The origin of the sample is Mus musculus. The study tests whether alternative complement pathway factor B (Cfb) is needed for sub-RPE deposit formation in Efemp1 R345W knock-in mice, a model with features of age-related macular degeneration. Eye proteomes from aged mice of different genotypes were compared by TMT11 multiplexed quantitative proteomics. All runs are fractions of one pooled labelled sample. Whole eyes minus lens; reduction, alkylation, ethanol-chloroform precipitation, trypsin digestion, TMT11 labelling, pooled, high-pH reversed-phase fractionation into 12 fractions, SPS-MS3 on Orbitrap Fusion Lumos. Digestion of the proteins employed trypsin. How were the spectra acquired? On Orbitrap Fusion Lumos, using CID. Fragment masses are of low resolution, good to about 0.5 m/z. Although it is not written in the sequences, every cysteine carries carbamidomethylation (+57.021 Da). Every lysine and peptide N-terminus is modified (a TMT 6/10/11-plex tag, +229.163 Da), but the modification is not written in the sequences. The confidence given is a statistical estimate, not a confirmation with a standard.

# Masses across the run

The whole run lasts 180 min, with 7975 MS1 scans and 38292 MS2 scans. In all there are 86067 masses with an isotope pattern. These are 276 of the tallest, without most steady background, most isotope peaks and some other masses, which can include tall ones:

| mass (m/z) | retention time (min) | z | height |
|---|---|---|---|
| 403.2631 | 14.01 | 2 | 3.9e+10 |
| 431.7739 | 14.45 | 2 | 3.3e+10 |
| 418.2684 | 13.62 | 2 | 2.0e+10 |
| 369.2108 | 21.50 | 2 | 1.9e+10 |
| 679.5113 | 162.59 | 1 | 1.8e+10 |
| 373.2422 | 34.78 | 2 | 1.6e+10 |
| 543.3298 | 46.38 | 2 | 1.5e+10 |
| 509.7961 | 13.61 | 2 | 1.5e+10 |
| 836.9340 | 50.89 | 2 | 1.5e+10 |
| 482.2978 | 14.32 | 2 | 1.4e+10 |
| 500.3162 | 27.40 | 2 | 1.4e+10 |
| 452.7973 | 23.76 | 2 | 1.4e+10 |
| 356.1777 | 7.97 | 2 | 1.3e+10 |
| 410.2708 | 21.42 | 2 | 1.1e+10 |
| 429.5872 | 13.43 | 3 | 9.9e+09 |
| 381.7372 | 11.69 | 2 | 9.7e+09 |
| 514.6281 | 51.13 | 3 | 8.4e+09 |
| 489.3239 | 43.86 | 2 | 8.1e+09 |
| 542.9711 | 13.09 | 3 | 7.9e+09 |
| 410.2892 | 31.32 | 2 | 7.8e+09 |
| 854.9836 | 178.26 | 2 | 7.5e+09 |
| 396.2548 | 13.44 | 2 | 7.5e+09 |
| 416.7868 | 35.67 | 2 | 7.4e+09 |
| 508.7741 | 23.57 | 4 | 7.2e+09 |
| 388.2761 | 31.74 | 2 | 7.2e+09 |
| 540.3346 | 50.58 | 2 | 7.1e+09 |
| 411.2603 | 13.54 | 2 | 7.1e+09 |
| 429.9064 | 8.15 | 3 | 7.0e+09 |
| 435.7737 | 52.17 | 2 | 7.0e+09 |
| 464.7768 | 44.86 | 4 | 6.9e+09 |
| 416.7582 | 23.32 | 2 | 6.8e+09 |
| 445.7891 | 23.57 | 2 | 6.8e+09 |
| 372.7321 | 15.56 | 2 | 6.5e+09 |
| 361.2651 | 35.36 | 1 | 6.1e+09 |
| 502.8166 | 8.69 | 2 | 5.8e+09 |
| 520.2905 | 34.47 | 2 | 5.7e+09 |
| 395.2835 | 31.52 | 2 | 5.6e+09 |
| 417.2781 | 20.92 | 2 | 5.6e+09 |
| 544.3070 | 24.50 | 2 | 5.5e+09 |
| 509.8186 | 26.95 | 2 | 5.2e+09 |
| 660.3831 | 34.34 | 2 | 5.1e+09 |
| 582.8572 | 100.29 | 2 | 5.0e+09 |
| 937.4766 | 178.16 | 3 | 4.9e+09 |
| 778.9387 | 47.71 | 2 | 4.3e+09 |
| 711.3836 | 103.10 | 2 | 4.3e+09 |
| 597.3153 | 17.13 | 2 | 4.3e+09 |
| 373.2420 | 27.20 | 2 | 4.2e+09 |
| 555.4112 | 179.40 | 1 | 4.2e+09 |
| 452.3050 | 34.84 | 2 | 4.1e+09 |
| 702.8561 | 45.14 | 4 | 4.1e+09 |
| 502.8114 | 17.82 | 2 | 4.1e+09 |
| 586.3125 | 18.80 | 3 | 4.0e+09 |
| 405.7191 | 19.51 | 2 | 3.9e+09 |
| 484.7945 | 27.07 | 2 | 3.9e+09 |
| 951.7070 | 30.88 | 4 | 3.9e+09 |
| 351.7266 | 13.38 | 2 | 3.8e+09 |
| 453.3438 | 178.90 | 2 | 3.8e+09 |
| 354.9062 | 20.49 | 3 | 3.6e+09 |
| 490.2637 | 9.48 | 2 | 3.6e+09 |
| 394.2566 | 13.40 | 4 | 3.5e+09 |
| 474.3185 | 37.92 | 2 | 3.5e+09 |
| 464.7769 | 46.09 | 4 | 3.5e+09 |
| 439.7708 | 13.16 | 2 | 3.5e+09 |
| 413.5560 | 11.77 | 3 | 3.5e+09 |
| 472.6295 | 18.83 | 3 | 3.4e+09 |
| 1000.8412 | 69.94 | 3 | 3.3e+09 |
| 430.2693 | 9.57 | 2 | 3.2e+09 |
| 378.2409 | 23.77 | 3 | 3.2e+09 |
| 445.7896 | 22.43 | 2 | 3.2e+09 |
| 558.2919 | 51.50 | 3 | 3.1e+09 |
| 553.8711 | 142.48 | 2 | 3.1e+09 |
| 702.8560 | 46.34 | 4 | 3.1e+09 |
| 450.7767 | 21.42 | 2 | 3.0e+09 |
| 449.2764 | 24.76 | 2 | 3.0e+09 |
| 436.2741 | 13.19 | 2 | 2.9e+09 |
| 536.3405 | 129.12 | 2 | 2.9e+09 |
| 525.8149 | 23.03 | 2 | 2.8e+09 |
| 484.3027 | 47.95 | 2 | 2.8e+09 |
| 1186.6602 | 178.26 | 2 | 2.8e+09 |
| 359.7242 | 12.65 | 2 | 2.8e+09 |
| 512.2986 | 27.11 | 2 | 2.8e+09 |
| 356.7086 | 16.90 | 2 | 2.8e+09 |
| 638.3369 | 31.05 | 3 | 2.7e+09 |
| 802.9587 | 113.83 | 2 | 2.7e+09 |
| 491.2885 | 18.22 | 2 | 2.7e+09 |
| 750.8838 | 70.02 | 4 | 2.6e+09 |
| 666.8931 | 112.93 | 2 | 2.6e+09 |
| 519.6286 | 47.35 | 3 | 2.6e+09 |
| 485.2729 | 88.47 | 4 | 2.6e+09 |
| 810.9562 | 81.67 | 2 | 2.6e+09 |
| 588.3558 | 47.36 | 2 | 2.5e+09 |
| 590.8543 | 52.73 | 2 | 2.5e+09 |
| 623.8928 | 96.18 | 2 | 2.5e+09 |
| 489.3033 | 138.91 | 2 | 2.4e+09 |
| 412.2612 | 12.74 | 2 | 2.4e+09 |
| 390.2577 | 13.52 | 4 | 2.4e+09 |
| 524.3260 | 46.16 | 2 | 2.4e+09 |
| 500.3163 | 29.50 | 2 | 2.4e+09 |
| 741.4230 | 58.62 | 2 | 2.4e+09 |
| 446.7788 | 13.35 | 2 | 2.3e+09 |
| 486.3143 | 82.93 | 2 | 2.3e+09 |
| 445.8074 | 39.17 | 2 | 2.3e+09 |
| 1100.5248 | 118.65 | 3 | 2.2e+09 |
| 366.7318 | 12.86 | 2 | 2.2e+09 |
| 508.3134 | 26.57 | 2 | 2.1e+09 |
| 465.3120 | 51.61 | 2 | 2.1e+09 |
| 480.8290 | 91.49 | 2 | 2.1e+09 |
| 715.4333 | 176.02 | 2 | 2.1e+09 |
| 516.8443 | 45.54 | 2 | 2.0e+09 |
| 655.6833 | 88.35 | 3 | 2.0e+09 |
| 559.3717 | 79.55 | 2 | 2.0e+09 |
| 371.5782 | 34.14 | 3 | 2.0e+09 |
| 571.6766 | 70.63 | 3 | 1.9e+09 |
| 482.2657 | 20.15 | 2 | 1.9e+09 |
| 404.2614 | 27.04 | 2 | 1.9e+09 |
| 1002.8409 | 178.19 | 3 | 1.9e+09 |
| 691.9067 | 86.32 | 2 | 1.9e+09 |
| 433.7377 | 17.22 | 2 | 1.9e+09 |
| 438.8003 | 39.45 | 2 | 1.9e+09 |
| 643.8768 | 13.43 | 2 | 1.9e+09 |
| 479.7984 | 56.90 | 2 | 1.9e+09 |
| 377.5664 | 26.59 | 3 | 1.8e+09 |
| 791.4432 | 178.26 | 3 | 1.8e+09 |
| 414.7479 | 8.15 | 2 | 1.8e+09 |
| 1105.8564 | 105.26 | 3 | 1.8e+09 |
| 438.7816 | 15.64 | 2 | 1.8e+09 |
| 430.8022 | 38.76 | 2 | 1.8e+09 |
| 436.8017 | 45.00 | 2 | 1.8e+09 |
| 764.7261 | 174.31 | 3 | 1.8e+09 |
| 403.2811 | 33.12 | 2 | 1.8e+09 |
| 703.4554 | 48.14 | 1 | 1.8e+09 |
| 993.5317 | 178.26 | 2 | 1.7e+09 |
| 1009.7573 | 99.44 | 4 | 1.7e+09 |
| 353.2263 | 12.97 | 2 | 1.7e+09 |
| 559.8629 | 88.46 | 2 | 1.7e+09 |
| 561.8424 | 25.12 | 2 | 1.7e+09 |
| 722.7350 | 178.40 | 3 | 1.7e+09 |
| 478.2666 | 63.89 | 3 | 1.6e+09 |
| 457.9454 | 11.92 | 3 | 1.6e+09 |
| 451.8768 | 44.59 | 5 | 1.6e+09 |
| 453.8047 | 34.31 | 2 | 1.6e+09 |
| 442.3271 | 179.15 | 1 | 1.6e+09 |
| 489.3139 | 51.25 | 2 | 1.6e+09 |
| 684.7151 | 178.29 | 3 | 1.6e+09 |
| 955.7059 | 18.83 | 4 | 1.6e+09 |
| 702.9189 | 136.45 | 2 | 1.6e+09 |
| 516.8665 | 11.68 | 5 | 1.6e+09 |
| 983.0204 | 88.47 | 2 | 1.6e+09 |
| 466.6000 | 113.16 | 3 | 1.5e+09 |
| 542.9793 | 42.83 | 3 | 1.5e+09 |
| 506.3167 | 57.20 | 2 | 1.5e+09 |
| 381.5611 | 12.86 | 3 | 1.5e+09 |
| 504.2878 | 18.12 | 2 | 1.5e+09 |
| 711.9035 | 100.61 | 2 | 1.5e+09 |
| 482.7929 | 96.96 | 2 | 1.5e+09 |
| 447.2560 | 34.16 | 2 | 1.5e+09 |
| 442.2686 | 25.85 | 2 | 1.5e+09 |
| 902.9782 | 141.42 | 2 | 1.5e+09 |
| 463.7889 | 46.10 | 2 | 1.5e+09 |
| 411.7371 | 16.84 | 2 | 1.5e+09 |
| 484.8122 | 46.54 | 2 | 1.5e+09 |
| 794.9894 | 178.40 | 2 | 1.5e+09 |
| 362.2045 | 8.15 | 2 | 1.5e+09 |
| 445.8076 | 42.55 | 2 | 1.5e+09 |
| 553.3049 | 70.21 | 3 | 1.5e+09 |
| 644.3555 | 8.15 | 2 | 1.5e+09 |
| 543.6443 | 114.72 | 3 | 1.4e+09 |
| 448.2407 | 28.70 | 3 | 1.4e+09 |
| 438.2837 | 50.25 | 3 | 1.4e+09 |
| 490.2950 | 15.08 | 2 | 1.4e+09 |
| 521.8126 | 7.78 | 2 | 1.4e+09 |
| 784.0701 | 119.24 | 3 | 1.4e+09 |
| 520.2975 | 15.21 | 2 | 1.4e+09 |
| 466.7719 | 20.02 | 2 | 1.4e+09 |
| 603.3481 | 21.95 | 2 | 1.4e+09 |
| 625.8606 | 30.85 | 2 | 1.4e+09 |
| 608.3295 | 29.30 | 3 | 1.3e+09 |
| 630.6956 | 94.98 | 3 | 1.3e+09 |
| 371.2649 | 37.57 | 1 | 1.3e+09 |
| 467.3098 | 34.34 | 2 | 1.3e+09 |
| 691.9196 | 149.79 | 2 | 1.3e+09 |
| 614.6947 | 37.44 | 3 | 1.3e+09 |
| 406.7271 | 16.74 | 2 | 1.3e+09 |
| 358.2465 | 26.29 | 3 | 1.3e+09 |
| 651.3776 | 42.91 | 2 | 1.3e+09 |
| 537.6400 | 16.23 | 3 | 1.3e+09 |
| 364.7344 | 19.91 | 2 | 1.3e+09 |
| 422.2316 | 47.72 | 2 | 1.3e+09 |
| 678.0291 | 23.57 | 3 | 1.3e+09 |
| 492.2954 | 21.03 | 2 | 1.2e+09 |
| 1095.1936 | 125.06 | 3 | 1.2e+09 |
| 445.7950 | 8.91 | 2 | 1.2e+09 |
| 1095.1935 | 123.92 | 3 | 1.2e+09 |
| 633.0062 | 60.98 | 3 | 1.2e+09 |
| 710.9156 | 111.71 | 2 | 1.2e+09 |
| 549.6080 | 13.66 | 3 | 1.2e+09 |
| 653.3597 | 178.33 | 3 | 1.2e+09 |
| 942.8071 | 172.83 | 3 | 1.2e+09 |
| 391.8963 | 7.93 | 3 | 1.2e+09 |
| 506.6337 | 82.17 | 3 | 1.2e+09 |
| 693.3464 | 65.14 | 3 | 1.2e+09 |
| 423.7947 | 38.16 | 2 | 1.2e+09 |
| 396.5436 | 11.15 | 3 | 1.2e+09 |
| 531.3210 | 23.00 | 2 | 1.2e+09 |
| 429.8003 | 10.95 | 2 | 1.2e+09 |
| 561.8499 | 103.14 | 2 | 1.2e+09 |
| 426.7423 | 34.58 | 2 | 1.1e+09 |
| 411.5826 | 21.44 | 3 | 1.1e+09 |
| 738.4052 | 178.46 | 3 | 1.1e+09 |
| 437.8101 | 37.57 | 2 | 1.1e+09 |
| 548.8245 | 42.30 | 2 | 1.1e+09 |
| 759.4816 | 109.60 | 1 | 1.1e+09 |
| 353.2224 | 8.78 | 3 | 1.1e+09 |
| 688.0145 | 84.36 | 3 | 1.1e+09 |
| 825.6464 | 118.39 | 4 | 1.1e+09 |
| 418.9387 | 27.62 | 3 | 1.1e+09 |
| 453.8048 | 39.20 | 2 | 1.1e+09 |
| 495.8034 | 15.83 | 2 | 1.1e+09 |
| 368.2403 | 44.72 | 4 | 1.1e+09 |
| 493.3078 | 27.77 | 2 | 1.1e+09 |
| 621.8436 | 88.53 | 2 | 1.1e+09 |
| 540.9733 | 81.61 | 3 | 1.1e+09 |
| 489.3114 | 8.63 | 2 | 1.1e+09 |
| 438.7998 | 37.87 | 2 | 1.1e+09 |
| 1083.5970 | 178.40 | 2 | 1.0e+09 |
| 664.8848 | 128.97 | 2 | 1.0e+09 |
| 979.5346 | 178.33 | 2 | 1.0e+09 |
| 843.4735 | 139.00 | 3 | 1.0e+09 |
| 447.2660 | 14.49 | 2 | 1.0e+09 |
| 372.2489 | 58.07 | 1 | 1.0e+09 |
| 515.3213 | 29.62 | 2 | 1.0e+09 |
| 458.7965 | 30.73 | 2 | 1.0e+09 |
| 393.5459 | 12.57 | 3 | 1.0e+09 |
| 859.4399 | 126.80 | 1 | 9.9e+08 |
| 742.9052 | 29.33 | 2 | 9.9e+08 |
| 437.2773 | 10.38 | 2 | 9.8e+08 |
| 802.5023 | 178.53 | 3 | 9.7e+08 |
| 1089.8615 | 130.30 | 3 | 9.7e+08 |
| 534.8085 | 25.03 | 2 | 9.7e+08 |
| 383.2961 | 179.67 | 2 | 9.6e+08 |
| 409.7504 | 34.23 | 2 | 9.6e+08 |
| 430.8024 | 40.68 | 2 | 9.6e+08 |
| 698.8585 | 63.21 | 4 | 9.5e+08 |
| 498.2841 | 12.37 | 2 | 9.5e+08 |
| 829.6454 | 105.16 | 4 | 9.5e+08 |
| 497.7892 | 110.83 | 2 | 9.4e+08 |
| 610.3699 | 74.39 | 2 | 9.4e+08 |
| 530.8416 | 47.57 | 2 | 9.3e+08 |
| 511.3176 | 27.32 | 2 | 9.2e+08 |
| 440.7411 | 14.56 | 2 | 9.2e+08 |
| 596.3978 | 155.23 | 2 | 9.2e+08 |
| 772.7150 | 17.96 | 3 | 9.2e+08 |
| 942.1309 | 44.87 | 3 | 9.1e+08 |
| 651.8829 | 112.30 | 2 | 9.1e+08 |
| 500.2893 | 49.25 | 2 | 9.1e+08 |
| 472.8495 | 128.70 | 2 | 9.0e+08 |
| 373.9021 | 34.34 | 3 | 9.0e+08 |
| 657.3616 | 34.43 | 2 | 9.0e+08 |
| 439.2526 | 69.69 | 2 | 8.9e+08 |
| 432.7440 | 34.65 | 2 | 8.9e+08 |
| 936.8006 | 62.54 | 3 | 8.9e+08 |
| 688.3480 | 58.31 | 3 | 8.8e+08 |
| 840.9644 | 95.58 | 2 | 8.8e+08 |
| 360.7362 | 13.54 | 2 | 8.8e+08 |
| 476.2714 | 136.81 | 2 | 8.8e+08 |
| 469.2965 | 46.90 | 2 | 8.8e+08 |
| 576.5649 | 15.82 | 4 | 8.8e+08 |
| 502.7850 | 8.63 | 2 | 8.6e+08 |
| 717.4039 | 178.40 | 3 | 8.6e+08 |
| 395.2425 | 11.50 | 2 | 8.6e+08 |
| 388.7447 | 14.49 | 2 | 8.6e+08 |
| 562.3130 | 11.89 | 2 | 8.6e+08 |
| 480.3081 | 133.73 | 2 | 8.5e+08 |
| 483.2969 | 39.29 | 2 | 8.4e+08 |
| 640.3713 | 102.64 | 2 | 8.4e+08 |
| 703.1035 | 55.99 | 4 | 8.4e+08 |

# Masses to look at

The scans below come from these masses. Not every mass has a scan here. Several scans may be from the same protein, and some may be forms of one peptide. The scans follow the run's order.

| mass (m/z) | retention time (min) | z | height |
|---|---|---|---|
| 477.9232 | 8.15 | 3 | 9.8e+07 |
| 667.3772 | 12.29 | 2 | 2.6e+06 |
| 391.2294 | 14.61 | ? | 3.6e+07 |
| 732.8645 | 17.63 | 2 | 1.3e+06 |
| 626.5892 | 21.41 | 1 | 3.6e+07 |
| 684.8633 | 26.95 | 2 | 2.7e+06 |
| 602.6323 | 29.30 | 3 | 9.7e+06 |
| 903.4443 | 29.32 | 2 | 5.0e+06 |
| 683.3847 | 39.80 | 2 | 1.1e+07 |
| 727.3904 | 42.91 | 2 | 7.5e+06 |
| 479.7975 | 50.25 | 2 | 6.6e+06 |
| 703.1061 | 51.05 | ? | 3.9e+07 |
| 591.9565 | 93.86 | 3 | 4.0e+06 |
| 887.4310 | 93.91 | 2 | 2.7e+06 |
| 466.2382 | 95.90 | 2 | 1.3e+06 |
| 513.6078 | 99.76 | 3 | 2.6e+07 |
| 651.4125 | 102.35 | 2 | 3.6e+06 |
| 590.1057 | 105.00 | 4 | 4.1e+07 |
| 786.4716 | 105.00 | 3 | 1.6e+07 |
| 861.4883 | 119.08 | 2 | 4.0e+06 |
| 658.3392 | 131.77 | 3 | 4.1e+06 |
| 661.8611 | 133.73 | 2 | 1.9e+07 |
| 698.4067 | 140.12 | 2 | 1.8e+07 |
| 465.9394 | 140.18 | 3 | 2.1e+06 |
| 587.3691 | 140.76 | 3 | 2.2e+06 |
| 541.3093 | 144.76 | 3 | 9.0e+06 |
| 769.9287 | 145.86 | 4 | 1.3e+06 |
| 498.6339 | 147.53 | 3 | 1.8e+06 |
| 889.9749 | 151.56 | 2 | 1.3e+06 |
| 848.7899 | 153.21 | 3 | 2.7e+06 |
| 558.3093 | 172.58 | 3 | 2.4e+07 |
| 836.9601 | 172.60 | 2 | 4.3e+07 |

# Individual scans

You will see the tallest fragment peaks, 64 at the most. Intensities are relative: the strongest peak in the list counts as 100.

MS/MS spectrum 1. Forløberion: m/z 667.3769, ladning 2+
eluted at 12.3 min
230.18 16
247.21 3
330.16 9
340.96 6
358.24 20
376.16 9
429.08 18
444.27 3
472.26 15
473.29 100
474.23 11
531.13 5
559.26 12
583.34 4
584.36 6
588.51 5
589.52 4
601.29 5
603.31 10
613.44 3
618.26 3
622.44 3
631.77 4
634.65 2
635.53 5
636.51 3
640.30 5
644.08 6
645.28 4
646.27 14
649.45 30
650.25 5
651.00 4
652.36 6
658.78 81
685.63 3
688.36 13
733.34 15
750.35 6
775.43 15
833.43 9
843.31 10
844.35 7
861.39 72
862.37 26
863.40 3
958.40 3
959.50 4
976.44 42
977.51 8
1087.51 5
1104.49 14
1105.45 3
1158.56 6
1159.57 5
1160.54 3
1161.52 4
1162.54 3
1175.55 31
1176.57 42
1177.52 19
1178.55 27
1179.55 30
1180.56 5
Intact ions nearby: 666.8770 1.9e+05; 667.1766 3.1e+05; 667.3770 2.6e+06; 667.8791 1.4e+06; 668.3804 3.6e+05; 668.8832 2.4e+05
ID: QNSSSQPK 0.99
Peak assignments: y2+ (473.29), b6+ (861.39), y7+ (976.44), b1+ (358.24), b5+ (733.34), y5+ (775.43), b2+ (472.26), b4+ (646.27), y4+ (688.36), b3+ (559.26), y2+ isotope (474.23), b6-H2O+ (843.31), a6+ (833.43), y1+ (376.16), a1+ (330.16), y7+ isotope (977.51), y3-NH3+ (584.36), y3+ (601.29), y3-H2O+ (583.34), y7-NH3+ (959.50), a2+ (444.27), b7+ (958.40), a4+ (618.26)

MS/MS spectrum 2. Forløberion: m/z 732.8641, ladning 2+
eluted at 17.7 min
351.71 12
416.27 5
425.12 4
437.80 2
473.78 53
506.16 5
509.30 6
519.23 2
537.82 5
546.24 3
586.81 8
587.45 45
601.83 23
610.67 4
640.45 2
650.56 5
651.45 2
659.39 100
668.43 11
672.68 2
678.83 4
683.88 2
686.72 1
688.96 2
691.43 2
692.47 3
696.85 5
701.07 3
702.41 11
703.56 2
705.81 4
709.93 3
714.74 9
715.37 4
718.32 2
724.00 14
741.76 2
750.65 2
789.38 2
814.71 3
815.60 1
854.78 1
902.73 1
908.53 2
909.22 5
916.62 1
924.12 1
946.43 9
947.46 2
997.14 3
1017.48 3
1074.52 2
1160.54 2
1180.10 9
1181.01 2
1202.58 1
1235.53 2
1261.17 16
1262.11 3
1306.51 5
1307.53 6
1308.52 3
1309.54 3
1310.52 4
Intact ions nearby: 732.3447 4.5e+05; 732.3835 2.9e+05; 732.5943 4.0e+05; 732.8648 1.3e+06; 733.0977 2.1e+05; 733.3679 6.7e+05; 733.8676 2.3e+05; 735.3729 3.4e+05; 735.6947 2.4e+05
ID: KDEDAGQDE 0.99
Peak assignments: b8++ (659.39), b4++ (473.78), b1+ (587.45), b7++ (601.83), p-H2O++ (724.00), b2+ (702.41), b4+ (946.43), b5+ (1017.48), b6+ (1074.52), b4+ isotope (947.46), b2+ isotope (703.56), b7+ (1202.58)

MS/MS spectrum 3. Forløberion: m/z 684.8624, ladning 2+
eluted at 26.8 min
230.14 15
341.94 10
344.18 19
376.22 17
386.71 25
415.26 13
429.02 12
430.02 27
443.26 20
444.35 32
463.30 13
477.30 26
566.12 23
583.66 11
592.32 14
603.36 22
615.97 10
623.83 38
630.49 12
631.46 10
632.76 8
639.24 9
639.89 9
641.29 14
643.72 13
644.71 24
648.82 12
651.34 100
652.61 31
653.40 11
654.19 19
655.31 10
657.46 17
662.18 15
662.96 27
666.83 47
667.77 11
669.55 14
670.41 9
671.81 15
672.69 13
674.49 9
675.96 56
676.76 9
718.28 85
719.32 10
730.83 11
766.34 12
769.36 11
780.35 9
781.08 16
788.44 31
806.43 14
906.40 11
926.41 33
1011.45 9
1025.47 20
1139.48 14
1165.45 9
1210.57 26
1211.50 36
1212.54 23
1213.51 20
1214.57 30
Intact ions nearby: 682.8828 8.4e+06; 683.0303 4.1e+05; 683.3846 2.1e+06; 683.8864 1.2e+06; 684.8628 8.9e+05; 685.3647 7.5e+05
ID: NVCDSTSK 0.99
Peak assignments: y4+ (651.34), b4+ (718.28), p-H2O++ (675.96), y6+ (926.41), b3+ (603.36), b2+ (443.26), y7+ (1025.47), b1+ (344.18), y1+ (376.22), a2+ (415.26), y2+ (463.30), y5+ (766.34), b6+ (906.40), b4+ isotope (719.32)

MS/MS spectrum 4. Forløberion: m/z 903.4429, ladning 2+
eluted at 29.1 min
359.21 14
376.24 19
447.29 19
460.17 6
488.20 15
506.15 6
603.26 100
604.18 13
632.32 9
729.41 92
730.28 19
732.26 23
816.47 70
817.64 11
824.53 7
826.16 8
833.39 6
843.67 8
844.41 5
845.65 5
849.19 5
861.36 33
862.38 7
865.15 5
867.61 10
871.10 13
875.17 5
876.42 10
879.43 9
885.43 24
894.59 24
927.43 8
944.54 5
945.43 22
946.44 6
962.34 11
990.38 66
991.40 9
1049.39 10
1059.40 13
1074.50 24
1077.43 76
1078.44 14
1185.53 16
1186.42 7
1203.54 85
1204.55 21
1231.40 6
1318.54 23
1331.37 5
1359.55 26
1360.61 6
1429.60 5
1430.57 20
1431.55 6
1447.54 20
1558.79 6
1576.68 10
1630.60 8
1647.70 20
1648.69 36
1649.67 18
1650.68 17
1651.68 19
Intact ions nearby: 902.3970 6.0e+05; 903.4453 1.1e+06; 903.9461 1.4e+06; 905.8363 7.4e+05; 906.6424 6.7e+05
ID: EEDEEESPGQAK 0.99
Peak assignments: b3+ (603.26), y5+ (729.41), y9+ (1203.54), b7+ (1077.43), y6+ (816.47), b6+ (990.38), b5+ (861.36), b10+ (1359.55), y8+ (1074.50), p-H2O++ (894.59), b4+ (732.26), y10+ (1318.54), y7+ (945.43), y9+ isotope (1204.55), y11+ (1447.54), b11+ (1430.57), y2+ (447.29), y5+ isotope (730.28), y1+ (376.24), y9-H2O+ (1185.53), b2+ (488.20), b7+ isotope (1078.44), b1+ (359.21), b7-H2O+ (1059.40), b3+ isotope (604.18), y6+ isotope (817.64), a6+ (962.34), a7+ (1049.39), y4+ (632.32), b6+ isotope (991.40), y7-H2O+ (927.43), b5+ isotope (862.38), y9-H2O+ isotope (1186.42), a5+ (833.39), b11+ isotope (1431.55), y7+ isotope (946.44), b10+ isotope (1360.61), a2+ (460.17), b9+ (1231.40), y11-H2O+ (1429.60)

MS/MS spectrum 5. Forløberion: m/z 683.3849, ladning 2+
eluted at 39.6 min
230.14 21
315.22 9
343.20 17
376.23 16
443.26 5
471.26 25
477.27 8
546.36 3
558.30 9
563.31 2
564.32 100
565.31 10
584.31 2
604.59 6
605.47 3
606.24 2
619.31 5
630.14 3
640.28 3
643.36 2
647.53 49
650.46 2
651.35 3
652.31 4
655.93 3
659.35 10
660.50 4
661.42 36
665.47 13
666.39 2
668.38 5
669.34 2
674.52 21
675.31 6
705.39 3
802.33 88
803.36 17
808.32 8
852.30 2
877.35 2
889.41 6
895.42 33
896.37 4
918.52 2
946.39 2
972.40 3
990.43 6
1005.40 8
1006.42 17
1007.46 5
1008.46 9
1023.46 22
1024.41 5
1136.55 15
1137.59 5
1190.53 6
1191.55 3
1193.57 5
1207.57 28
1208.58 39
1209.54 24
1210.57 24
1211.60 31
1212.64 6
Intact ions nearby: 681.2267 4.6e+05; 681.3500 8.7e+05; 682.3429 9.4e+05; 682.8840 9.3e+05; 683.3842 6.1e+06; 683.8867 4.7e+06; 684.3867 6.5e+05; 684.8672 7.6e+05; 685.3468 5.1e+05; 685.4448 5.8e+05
ID: LQSEDSTK 0.99
Peak assignments: y3+ (564.32), b5+ (802.33), y6+ (895.42), b2+ (471.26), y7+ (1023.46), p-H2O++ (674.52), y7-NH3+ (1006.42), b1+ (343.20), b5+ isotope (803.36), y1+ (376.23), y3+ isotope (565.31), a4+ (659.35), b3+ (558.30), a1+ (315.22), y2+ (477.27), y7-H2O+ (1005.40), y5+ (808.32), b6+ (889.41), b7+ (990.43), y7+ isotope (1024.41), y7-NH3+ isotope (1007.46), a2+ (443.26), y6+ isotope (896.37), y3-H2O+ (546.36), b7-H2O+ (972.40), b4-H2O+ (669.34), y6-H2O+ (877.35)

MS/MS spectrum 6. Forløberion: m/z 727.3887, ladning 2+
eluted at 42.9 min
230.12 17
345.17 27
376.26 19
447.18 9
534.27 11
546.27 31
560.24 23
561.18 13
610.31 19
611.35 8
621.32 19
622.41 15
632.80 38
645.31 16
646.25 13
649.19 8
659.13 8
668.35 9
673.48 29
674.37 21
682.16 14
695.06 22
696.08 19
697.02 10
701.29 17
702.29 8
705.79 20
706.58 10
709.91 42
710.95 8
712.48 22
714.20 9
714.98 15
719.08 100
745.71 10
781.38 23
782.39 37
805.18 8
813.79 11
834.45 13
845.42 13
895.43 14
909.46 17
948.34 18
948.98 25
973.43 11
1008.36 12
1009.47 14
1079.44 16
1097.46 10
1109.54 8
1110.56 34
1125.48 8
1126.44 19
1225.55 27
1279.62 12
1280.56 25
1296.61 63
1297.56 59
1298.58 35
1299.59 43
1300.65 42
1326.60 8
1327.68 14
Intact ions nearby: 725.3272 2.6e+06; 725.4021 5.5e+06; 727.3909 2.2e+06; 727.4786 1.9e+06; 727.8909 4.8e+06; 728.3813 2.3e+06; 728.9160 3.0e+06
ID: DTNICSSAK 0.99
Peak assignments: y8-H2O++ (546.27), b4+ (673.48), b1+ (345.17), b3+ (560.24), y5+ (781.38), y4+ (621.32), y1+ (376.26), a4+ (645.31), y7+ (1008.36), y3+ (534.27), y2+ (447.18), y8+ (1109.54)

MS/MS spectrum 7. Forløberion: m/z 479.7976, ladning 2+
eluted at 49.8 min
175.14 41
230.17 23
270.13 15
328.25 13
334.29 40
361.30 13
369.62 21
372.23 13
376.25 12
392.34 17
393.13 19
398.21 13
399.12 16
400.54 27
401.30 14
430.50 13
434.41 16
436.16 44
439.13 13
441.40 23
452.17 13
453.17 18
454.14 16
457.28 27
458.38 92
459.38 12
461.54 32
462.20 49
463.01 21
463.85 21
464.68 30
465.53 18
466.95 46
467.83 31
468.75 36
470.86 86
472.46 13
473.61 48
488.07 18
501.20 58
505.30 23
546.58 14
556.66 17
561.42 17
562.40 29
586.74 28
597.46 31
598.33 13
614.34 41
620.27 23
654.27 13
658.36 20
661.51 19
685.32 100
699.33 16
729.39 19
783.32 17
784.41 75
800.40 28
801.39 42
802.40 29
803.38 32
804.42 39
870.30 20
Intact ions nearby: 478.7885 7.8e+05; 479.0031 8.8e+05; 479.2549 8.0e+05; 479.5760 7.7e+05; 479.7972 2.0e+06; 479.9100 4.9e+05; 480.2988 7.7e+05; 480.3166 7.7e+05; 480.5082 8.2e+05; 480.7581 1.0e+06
ID: AAELAVR 0.75
Peak assignments: b5+ (685.32), y4+ (458.38), p-H2O++ (470.86), b6+ (784.41), b3+ (501.20), y1+ (175.14), b4+ (614.34), y6+ (658.36), b2+ (372.23), y4+ isotope (459.38)

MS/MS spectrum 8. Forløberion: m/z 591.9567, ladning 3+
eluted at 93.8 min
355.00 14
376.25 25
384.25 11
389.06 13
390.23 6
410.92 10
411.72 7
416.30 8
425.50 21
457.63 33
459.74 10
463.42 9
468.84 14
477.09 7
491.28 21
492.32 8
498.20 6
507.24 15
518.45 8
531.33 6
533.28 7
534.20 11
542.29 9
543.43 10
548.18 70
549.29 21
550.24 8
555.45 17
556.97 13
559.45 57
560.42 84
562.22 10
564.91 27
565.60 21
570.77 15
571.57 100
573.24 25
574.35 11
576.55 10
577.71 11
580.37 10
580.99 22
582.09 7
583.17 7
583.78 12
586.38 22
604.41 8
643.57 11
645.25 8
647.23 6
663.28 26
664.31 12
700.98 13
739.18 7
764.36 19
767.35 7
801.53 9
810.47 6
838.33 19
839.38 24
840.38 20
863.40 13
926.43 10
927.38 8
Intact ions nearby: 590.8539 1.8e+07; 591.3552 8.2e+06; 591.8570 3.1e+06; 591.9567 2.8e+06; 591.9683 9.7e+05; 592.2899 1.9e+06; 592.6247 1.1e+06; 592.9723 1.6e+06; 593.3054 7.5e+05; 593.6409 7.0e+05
ID: CM(+15.99)TTVSWDGDK 0.99
Peak assignments: y3+ (548.18), y4+ (663.28), y1+ (376.25), y2+ (491.28), y3+ isotope (549.29), b5+ (838.33), y6++ (468.84), y4+ isotope (664.31), b6++ (463.42), y7++ (518.45), y4-H2O+ (645.25), y2+ isotope (492.32), y5-H2O++ (416.30), b4+ (739.18), y3-NH3+ (531.33)

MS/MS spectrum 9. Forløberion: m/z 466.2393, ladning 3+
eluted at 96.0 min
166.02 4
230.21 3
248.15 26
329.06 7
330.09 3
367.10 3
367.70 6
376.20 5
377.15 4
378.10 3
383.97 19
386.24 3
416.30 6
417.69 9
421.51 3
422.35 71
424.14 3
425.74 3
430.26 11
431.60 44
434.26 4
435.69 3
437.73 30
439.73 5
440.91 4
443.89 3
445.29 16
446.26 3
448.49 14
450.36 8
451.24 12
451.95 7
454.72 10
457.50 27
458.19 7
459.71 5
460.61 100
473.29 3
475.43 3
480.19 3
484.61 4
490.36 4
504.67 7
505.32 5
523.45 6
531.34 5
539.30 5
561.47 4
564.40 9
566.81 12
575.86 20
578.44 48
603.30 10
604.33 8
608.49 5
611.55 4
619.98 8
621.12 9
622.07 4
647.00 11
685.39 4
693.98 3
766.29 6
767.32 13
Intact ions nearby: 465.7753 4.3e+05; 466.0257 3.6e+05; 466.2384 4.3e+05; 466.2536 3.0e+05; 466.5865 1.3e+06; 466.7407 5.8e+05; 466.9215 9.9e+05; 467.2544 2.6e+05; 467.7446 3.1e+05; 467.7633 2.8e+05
ID: unidentified

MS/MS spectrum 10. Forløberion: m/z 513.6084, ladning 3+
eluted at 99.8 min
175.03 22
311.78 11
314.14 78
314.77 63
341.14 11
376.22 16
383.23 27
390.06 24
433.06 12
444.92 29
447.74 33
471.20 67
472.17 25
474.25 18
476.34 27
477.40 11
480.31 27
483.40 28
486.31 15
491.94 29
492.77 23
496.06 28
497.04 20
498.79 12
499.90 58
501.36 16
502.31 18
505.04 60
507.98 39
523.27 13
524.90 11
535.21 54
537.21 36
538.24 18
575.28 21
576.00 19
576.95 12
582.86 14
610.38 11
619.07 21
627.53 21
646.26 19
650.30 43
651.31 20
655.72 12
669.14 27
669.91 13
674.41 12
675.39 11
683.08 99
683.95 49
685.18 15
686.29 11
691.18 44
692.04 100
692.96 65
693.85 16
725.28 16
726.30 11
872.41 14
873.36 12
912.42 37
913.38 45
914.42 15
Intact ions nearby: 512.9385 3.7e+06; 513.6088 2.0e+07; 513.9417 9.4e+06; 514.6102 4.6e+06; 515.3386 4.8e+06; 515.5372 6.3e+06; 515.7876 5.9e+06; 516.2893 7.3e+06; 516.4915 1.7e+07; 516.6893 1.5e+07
ID: CFIFDRPAQR 0.99
Peak assignments: b9++ (683.08), y5++ (314.14), y4+ (471.20), b6++ (535.21), b3+ (650.30), p-H2O+++ (507.98), b5+ (912.42), b2+ (537.21), b5-H2O++ (447.74), y4+ isotope (472.17), b1+ (390.06), y1+ (175.03), b8++ (619.07), y9++ (575.28), b3+ isotope (651.31)

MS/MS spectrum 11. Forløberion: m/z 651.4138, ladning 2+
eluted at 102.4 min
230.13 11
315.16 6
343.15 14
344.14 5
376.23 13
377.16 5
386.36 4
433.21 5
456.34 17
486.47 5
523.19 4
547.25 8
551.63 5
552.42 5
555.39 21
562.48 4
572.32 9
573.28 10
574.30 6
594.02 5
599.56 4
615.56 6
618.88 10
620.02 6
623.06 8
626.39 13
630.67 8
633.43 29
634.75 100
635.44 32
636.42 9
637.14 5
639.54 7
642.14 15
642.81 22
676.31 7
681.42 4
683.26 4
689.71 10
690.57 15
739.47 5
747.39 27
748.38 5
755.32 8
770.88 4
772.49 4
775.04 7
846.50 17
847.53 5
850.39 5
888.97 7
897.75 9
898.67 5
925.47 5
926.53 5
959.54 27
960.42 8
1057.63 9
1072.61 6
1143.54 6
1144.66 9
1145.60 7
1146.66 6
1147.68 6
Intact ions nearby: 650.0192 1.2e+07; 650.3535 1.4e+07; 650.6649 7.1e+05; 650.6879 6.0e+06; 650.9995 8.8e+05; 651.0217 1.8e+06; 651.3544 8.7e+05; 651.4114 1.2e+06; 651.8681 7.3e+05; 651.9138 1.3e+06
ID: ILVAENGK 0.99
Peak assignments: y7+ (959.54), y5+ (747.39), b3+ (555.39), y6+ (846.50), b2+ (456.34), b1+ (343.15), b4+ (626.39), y1+ (376.23), b5+ (755.32), y7+ isotope (960.42), y3+ (547.25), y4+ (676.31), a1+ (315.16), y6+ isotope (847.53), y5+ isotope (748.38), y2+ (433.21), b7+ (926.53)

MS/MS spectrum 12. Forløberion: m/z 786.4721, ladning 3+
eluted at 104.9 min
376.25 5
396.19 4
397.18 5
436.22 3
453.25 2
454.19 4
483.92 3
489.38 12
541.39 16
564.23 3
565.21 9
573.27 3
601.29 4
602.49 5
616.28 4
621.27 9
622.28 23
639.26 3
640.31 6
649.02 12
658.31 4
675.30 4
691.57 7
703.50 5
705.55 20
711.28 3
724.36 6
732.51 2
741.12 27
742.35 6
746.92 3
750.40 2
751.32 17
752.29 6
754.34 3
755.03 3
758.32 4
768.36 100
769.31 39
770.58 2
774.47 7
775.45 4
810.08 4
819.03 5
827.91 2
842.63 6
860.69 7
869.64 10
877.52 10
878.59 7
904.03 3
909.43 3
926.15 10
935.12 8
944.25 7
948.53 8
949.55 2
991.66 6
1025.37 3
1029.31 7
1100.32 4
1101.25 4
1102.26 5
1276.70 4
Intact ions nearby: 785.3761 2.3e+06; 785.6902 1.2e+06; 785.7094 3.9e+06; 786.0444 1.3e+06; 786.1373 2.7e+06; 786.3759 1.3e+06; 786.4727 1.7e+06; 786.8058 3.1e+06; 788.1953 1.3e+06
ID: IKHEDTNLASSTIIK 0.99
Peak assignments: b9++ (741.12), b8++ (705.55), b5++ (541.39), y2+ (489.38), b7++ (649.02), b13-H2O++ (926.15), y6+ (877.52), b12-H2O++ (869.64), b13++ (935.12), b14++ (991.66), y4+ (703.50), y1+ (376.25), y3+ (602.49), y10+ (1276.70), b11++ (827.91)

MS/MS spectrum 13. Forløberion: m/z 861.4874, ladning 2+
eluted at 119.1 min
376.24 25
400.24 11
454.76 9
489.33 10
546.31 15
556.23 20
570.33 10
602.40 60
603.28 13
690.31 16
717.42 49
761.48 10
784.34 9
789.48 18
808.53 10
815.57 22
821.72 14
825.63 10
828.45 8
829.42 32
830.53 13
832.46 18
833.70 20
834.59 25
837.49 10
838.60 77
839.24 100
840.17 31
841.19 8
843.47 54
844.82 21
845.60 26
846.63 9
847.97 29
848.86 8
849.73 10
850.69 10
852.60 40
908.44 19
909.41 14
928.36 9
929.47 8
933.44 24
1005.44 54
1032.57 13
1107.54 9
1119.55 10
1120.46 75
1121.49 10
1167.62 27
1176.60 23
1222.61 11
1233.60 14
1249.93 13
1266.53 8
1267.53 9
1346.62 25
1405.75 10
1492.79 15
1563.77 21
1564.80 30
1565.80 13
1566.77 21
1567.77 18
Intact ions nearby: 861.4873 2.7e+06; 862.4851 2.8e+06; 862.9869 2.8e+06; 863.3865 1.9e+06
ID: STQGSVTDDLLK 0.99
Peak assignments: b9+ (1120.46), y3+ (602.40), b8+ (1005.44), y4+ (717.42), p-H2O++ (852.60), b11+ (1346.62), y1+ (376.24), y6+ (933.44), y9+ (1176.60), b6+ (789.48), y5+ (832.46), b5+ (690.31), b3+ (546.31), b10+ (1233.60), y7+ (1032.57), b4+ (603.28), b2-H2O+ (400.24), y8+ (1119.55), b9+ isotope (1121.49), y2+ (489.33), y11+ (1405.75)

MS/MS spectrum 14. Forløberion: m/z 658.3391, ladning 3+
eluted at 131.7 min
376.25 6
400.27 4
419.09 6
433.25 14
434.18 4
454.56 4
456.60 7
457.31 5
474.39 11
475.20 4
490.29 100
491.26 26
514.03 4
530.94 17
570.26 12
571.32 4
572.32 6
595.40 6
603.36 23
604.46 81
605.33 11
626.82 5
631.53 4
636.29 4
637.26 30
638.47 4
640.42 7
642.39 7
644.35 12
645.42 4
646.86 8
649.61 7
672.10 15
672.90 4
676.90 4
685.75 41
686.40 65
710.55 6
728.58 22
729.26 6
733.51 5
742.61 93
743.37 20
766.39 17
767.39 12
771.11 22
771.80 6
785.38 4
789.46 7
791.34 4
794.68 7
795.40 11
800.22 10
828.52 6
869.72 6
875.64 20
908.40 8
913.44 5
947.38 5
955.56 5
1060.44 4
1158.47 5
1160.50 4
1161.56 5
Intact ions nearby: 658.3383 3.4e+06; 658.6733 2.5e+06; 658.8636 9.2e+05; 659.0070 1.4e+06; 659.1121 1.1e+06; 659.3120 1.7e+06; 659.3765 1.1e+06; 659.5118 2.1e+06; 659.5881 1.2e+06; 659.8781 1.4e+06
ID: CHTGFDLM(+15.99)YIGGK 0.99
Peak assignments: y3+ (490.29), b10++ (742.61), b8++ (604.46), b9++ (685.75), y3+ isotope (491.26), y4+ (603.36), b11++ (771.11), y5+ (766.39), b7++ (530.94), y2+ (433.25), b6++ (474.39), y1+ (376.25), b6+ (947.38), y6++ (457.31), y6+ (913.44), y2+ isotope (434.18), b7+ (1060.44)

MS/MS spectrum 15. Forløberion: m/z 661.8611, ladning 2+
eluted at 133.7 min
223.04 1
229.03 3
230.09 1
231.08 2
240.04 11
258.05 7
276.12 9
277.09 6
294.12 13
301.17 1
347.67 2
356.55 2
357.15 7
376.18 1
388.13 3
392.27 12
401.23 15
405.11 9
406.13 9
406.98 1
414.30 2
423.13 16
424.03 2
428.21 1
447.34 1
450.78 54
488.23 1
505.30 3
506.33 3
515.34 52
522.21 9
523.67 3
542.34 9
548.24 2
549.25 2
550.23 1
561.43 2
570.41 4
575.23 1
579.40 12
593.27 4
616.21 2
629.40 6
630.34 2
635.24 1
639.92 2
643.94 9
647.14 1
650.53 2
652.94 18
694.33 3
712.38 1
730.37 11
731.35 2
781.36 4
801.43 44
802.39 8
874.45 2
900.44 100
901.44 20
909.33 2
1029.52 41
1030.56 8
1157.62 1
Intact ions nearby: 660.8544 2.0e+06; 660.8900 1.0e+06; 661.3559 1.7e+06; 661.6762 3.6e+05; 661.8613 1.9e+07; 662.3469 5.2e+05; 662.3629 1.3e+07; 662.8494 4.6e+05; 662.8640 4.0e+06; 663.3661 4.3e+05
ID: ALQSTAVEQF 0.99
Peak assignments: b7+ (900.44), b6+ (801.43), b8+ (1029.52), b7+ isotope (901.44), p-H2O++ (652.94), y3+ (423.13), y2+ (294.12), b5+ (730.37), y3-H2O+ (405.11), y2-H2O+ (276.12), b3+ (542.34), y4+ (522.21), b8+ isotope (1030.56), b6+ isotope (802.39), b4+ (629.40), y5+ (593.27), y7+ (781.36), y6+ (694.33), y4-NH3+ (505.30), b5+ isotope (731.35), b2+ (414.30), y3+ isotope (424.03), b4+ isotope (630.34), b9+ (1157.62)

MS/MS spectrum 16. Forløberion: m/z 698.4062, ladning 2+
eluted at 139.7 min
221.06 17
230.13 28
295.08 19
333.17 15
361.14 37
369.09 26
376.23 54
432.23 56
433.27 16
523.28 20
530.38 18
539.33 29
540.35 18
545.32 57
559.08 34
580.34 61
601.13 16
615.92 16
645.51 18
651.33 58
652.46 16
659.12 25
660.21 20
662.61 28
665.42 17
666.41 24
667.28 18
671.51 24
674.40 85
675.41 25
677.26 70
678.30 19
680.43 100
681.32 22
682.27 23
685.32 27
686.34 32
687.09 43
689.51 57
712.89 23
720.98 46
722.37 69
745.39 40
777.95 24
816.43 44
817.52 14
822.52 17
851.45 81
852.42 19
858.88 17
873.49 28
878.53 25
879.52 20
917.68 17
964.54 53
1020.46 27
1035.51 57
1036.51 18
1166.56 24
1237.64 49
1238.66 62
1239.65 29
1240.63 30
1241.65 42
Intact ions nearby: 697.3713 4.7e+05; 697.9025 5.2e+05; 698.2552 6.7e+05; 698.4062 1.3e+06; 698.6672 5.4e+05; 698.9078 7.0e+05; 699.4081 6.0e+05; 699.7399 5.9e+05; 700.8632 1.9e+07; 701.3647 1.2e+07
ID: MAIEAAGFK 0.99
Peak assignments: b4+ (674.40), y6+ (851.45), y5+ (722.37), y3+ (580.34), y4+ (651.33), y8+ (1035.51), b3+ (545.32), p-H2O++ (689.51), b2+ (432.23), y1+ (376.23), y7+ (964.54), b6+ (816.43), b5+ (745.39), b1+ (361.14), b7+ (873.49), b8+ (1020.46), b4+ isotope (675.41), y2+ (523.28), y6+ isotope (852.42), y8+ isotope (1036.51), b2+ isotope (433.27), y4+ isotope (652.46), a1+ (333.17), b6+ isotope (817.52)

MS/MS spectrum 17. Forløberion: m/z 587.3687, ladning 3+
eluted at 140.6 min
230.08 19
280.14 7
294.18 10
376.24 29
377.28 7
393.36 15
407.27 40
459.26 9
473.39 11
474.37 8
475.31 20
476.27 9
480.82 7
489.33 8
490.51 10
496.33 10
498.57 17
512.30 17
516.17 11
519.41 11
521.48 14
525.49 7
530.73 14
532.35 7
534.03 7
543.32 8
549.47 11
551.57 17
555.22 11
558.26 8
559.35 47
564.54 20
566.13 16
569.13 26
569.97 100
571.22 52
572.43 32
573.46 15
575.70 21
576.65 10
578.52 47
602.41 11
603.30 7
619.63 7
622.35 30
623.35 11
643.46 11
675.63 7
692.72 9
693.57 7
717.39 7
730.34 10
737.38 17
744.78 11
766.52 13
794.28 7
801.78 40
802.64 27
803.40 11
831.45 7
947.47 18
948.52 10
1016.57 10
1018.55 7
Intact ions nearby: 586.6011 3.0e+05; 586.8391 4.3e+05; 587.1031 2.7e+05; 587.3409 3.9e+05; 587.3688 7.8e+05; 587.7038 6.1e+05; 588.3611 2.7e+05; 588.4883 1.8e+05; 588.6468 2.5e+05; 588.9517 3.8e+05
ID: KPEPLDFVK 0.99
Peak assignments: b6++ (569.97), a1+ (559.35), y8-H2O++ (578.52), b3++ (407.27), y3+ (622.35), y1+ (376.24), y2+ (475.31), y6+ (947.47), y4+ (737.38), b5++ (512.30), y3+ isotope (623.35), b7++ (643.46), b1++ (294.18), y6+ isotope (948.52), y1+ isotope (377.28)

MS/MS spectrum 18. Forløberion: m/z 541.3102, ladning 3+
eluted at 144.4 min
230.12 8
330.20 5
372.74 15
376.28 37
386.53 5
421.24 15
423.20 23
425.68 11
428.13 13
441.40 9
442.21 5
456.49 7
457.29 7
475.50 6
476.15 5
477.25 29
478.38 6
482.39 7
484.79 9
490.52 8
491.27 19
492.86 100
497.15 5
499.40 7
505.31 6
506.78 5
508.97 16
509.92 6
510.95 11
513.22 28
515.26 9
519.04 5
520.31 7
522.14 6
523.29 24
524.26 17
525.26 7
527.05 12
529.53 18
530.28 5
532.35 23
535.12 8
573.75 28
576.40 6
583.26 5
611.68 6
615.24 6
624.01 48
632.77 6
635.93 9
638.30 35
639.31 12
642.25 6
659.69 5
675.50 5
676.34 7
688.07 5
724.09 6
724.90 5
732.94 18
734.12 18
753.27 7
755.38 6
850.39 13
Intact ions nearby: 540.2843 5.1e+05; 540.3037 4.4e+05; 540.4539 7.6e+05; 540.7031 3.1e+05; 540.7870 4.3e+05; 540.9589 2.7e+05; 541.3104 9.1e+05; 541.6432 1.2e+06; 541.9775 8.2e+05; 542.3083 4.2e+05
ID: RLCLPDFDK 0.99
Peak assignments: b6++ (492.86), b8++ (624.01), y1+ (376.28), y3+ (638.30), y2+ (491.27), y5+ (850.39), y3+ isotope (639.31), y5++ (425.68), b2+ (499.40), y4+ (753.27)

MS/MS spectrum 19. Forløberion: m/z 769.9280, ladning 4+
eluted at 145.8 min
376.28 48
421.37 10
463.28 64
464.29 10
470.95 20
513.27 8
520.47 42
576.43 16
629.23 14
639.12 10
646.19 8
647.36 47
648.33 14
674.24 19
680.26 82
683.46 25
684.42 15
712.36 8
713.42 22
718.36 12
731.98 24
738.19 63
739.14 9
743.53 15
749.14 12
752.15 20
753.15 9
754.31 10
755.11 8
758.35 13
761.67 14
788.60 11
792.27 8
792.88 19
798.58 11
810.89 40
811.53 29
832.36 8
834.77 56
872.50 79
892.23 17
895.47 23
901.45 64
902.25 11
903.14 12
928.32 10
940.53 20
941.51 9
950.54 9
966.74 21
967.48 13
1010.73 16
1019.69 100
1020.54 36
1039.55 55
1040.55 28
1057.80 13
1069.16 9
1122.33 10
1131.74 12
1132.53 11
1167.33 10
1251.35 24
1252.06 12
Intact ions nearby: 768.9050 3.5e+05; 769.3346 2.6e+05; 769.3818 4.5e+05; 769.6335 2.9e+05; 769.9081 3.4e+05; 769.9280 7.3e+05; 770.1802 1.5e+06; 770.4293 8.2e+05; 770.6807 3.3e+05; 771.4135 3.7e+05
ID: TSAASPPVVPSAEQPRPIVEEELSK 0.90
Peak assignments: y16++ (1019.69), y16+++ (680.26), y2+ (463.28), b9+ (1039.55), y1+ (376.28), b5+ (647.36), b9++ (520.47), y20+++ (810.89), b9+ isotope (1040.55), b22++ (1251.35), b8+ (940.53), y13++ (892.23), y3+ (576.43), b5+ isotope (648.33), b19++ (1057.80), b16++ (903.14), b20++ (1122.33), y2+ isotope (464.29), y19++ (1167.33), y17++ (1069.16), b8+ isotope (941.51), b13++ (712.36)

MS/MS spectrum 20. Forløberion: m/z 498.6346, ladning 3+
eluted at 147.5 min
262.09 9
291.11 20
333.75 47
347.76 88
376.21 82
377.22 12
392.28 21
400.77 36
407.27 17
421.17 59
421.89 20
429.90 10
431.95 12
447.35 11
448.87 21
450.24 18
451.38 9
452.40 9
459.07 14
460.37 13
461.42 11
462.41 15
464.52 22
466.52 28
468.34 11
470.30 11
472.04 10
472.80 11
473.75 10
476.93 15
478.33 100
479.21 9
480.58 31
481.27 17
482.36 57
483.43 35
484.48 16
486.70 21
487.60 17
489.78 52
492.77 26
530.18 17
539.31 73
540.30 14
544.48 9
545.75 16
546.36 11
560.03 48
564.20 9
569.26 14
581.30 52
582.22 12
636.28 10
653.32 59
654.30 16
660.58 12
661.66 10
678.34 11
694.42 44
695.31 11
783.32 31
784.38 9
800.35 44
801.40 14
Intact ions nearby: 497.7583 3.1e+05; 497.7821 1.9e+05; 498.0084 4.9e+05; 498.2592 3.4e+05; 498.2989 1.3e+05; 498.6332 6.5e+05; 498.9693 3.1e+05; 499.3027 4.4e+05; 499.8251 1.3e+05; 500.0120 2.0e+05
ID: VH(+15.99)VIFNYK 0.70
Peak assignments: b6++ (478.33), b4++ (347.76), y1+ (376.21), y2+ (539.31), b5++ (421.17), y3+ (653.32), b2+ (482.36), b3+ (581.30), b7++ (560.03), y4+ (800.35), b4+ (694.42), y4++ (400.77), b3++ (291.11), y3+ isotope (654.30), y4+ isotope (801.40), y2+ isotope (540.30), y1+ isotope (377.22), b3+ isotope (582.22), b4+ isotope (695.31), y3-NH3+ (636.28)

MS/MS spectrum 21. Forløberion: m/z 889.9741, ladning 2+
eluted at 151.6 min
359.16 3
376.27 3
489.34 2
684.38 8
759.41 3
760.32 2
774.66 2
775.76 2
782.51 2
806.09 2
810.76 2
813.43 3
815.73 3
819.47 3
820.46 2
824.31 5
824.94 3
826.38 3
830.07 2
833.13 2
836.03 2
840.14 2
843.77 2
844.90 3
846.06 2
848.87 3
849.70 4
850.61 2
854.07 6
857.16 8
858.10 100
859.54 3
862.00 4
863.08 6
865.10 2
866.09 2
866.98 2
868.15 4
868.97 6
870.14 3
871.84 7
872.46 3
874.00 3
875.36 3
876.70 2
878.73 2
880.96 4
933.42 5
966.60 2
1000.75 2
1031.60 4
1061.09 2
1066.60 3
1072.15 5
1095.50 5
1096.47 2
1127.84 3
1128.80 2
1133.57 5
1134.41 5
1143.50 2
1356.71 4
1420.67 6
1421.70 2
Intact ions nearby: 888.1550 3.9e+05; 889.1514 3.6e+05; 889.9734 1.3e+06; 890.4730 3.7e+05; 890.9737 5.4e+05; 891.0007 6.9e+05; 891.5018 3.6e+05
ID: EPLDESGWM(+15.99)IK 0.90
Peak assignments: b4+ (684.38), y10+ (1420.67), y7+ (1095.50), a6+ (872.46), y1+ (376.27), b5+ (813.43), y2+ (489.34), y7+ isotope (1096.47), y6+ (966.60), y10+ isotope (1421.70), b8+ (1143.50)

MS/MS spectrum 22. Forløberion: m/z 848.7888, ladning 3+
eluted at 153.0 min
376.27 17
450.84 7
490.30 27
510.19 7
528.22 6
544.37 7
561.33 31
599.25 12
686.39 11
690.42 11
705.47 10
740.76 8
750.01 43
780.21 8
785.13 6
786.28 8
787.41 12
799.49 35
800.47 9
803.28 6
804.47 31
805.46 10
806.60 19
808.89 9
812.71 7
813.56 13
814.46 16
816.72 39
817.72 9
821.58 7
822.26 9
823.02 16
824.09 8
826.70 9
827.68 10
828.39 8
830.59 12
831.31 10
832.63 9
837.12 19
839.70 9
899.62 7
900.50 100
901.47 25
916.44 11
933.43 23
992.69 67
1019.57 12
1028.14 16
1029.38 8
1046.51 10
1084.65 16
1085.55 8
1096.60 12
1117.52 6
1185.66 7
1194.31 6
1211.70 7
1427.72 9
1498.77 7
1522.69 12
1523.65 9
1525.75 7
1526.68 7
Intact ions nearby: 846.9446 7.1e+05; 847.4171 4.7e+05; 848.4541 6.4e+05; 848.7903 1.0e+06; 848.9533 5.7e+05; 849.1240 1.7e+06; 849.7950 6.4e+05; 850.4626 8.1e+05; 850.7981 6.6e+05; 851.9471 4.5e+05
ID: ASVAQLTPVDSEALENEANK 0.99
Peak assignments: b7+ (900.50), b17++ (992.69), b13++ (750.01), b6+ (799.49), y3+ (561.33), y5+ (804.47), y2+ (490.30), b7+ isotope (901.47), y6+ (933.43), b14++ (806.60), y1+ (376.27), b18++ (1028.14), y13++ (823.02), b9+ (1096.60), y5-NH3+ (787.41), y4+ (690.42), y6-NH3+ (916.44), b5+ (686.39), y5+ isotope (805.46), b12-H2O++ (705.47), y7+ (1046.51), b6+ isotope (800.47), b12+ (1427.72), b7++ (450.84), b13+ (1498.77), b10+ (1211.70), y3-NH3+ (544.37), y8+ (1117.52)

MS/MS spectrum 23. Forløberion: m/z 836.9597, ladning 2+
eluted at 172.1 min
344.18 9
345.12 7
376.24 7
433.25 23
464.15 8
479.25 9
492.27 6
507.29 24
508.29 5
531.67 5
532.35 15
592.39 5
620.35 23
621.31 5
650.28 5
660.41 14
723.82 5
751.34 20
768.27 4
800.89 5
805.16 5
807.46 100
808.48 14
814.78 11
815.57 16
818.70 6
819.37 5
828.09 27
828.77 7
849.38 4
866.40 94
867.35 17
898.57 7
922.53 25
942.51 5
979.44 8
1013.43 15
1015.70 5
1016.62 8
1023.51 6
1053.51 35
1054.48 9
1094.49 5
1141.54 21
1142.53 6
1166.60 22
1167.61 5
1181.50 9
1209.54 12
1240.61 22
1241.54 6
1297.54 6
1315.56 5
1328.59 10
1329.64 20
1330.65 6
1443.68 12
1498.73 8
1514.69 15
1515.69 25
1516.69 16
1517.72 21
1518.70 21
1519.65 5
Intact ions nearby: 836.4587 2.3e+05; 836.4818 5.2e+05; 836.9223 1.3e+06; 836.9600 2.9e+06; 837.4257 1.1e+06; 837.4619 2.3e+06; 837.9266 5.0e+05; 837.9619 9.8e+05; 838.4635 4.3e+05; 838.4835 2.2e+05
ID: NYIMDFQVGK 0.99
Peak assignments: y5+ (807.46), b5+ (866.40), y7+ (1053.51), p-H2O++ (828.09), y6+ (922.53), b2+ (507.29), b3+ (620.35), y2+ (433.25), y8+ (1166.60), b8+ (1240.61), b7+ (1141.54), b4+ (751.34), y9+ (1329.64), b5+ isotope (867.35), b6+ (1013.43), y3+ (532.35), y5+ isotope (808.48), y4+ (660.41), y7+ isotope (1054.48), b1+ (344.18), a2+ (479.25), y1+ (376.24), y9+ isotope (1330.65), b8+ isotope (1241.54), b9+ (1297.54), b7+ isotope (1142.53), b3+ isotope (621.31), y8+ isotope (1167.61), a3+ (592.39), b2+ isotope (508.29), b5-NH3+ (849.38)

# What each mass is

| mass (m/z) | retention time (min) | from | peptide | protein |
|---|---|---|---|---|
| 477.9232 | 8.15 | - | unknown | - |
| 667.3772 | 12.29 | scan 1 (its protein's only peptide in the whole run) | QNSSSQPK | Ankrd50 (rests on one peptide) |
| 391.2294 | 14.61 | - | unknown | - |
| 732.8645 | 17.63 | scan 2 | KDEDAGQDE | Sag |
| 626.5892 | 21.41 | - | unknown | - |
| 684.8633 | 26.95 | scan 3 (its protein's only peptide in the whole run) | NVCDSTSK | R3hcc1l (rests on one peptide) |
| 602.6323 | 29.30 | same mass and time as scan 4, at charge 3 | EEDEEESPGQAK | Calr |
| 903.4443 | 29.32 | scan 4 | EEDEEESPGQAK | Calr |
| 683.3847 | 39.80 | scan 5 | LQSEDSTK | Baz1b |
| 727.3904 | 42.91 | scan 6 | DTNICSSAK | Bod1l |
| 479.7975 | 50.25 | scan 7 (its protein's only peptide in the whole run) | AAELAVR (uncertain) | Dnajc17, if the peptide is right (rests on one peptide) |
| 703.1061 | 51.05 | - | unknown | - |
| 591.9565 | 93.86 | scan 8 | CM(+15.99)TTVSWDGDK | Rbp1 |
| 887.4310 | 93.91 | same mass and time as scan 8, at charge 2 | CM(+15.99)TTVSWDGDK | Rbp1 |
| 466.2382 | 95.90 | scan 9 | unknown | - |
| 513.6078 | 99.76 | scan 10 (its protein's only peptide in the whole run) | CFIFDRPAQR | Gbp2 (rests on one peptide) |
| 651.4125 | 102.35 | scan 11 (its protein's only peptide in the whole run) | ILVAENGK | Ccndbp1 (rests on one peptide) |
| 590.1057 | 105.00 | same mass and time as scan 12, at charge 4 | IKHEDTNLASSTIIK | Sag |
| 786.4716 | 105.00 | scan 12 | IKHEDTNLASSTIIK | Sag |
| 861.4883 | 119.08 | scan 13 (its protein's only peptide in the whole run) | STQGSVTDDLLK | Prdm2 (rests on one peptide) |
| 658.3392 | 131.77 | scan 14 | CHTGFDLM(+15.99)YIGGK | Npnt (or a close relative) |
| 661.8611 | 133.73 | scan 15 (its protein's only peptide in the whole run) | ALQSTAVEQF | Coq8a (rests on one peptide) |
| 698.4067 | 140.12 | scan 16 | MAIEAAGFK | Capn1 |
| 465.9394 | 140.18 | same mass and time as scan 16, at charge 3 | MAIEAAGFK | Capn1 |
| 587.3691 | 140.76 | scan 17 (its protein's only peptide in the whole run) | KPEPLDFVK | Ikzf5 (rests on one peptide) |
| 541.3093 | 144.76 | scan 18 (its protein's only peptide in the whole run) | RLCLPDFDK | Bcat2 (rests on one peptide) |
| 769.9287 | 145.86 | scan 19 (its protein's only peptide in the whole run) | TSAASPPVVPSAEQPRPIVEEELSK | Ppp1r2 (rests on one peptide) |
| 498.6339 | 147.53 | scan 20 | VH(+15.99)VIFNYK (uncertain) | Calr, if the peptide is right |
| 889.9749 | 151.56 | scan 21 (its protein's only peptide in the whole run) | EPLDESGWM(+15.99)IK | Pde6a (rests on one peptide) |
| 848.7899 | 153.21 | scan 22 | ASVAQLTPVDSEALENEANK | Lamc1 |
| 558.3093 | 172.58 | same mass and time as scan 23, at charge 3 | NYIMDFQVGK | Rbp1 |
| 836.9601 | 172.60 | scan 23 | NYIMDFQVGK | Rbp1 |

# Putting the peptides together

- Scans 2 and 12: 2 peptides of S-arrestin (Sag, P20443). These scans cover residues 300-314 and 395-403 of its 403 residues.
- Scans 8 and 23: 2 peptides of Retinol-binding protein 1 (Rbp1, Q00915). These scans cover residues 60-69 and 83-93 of its 135 residues.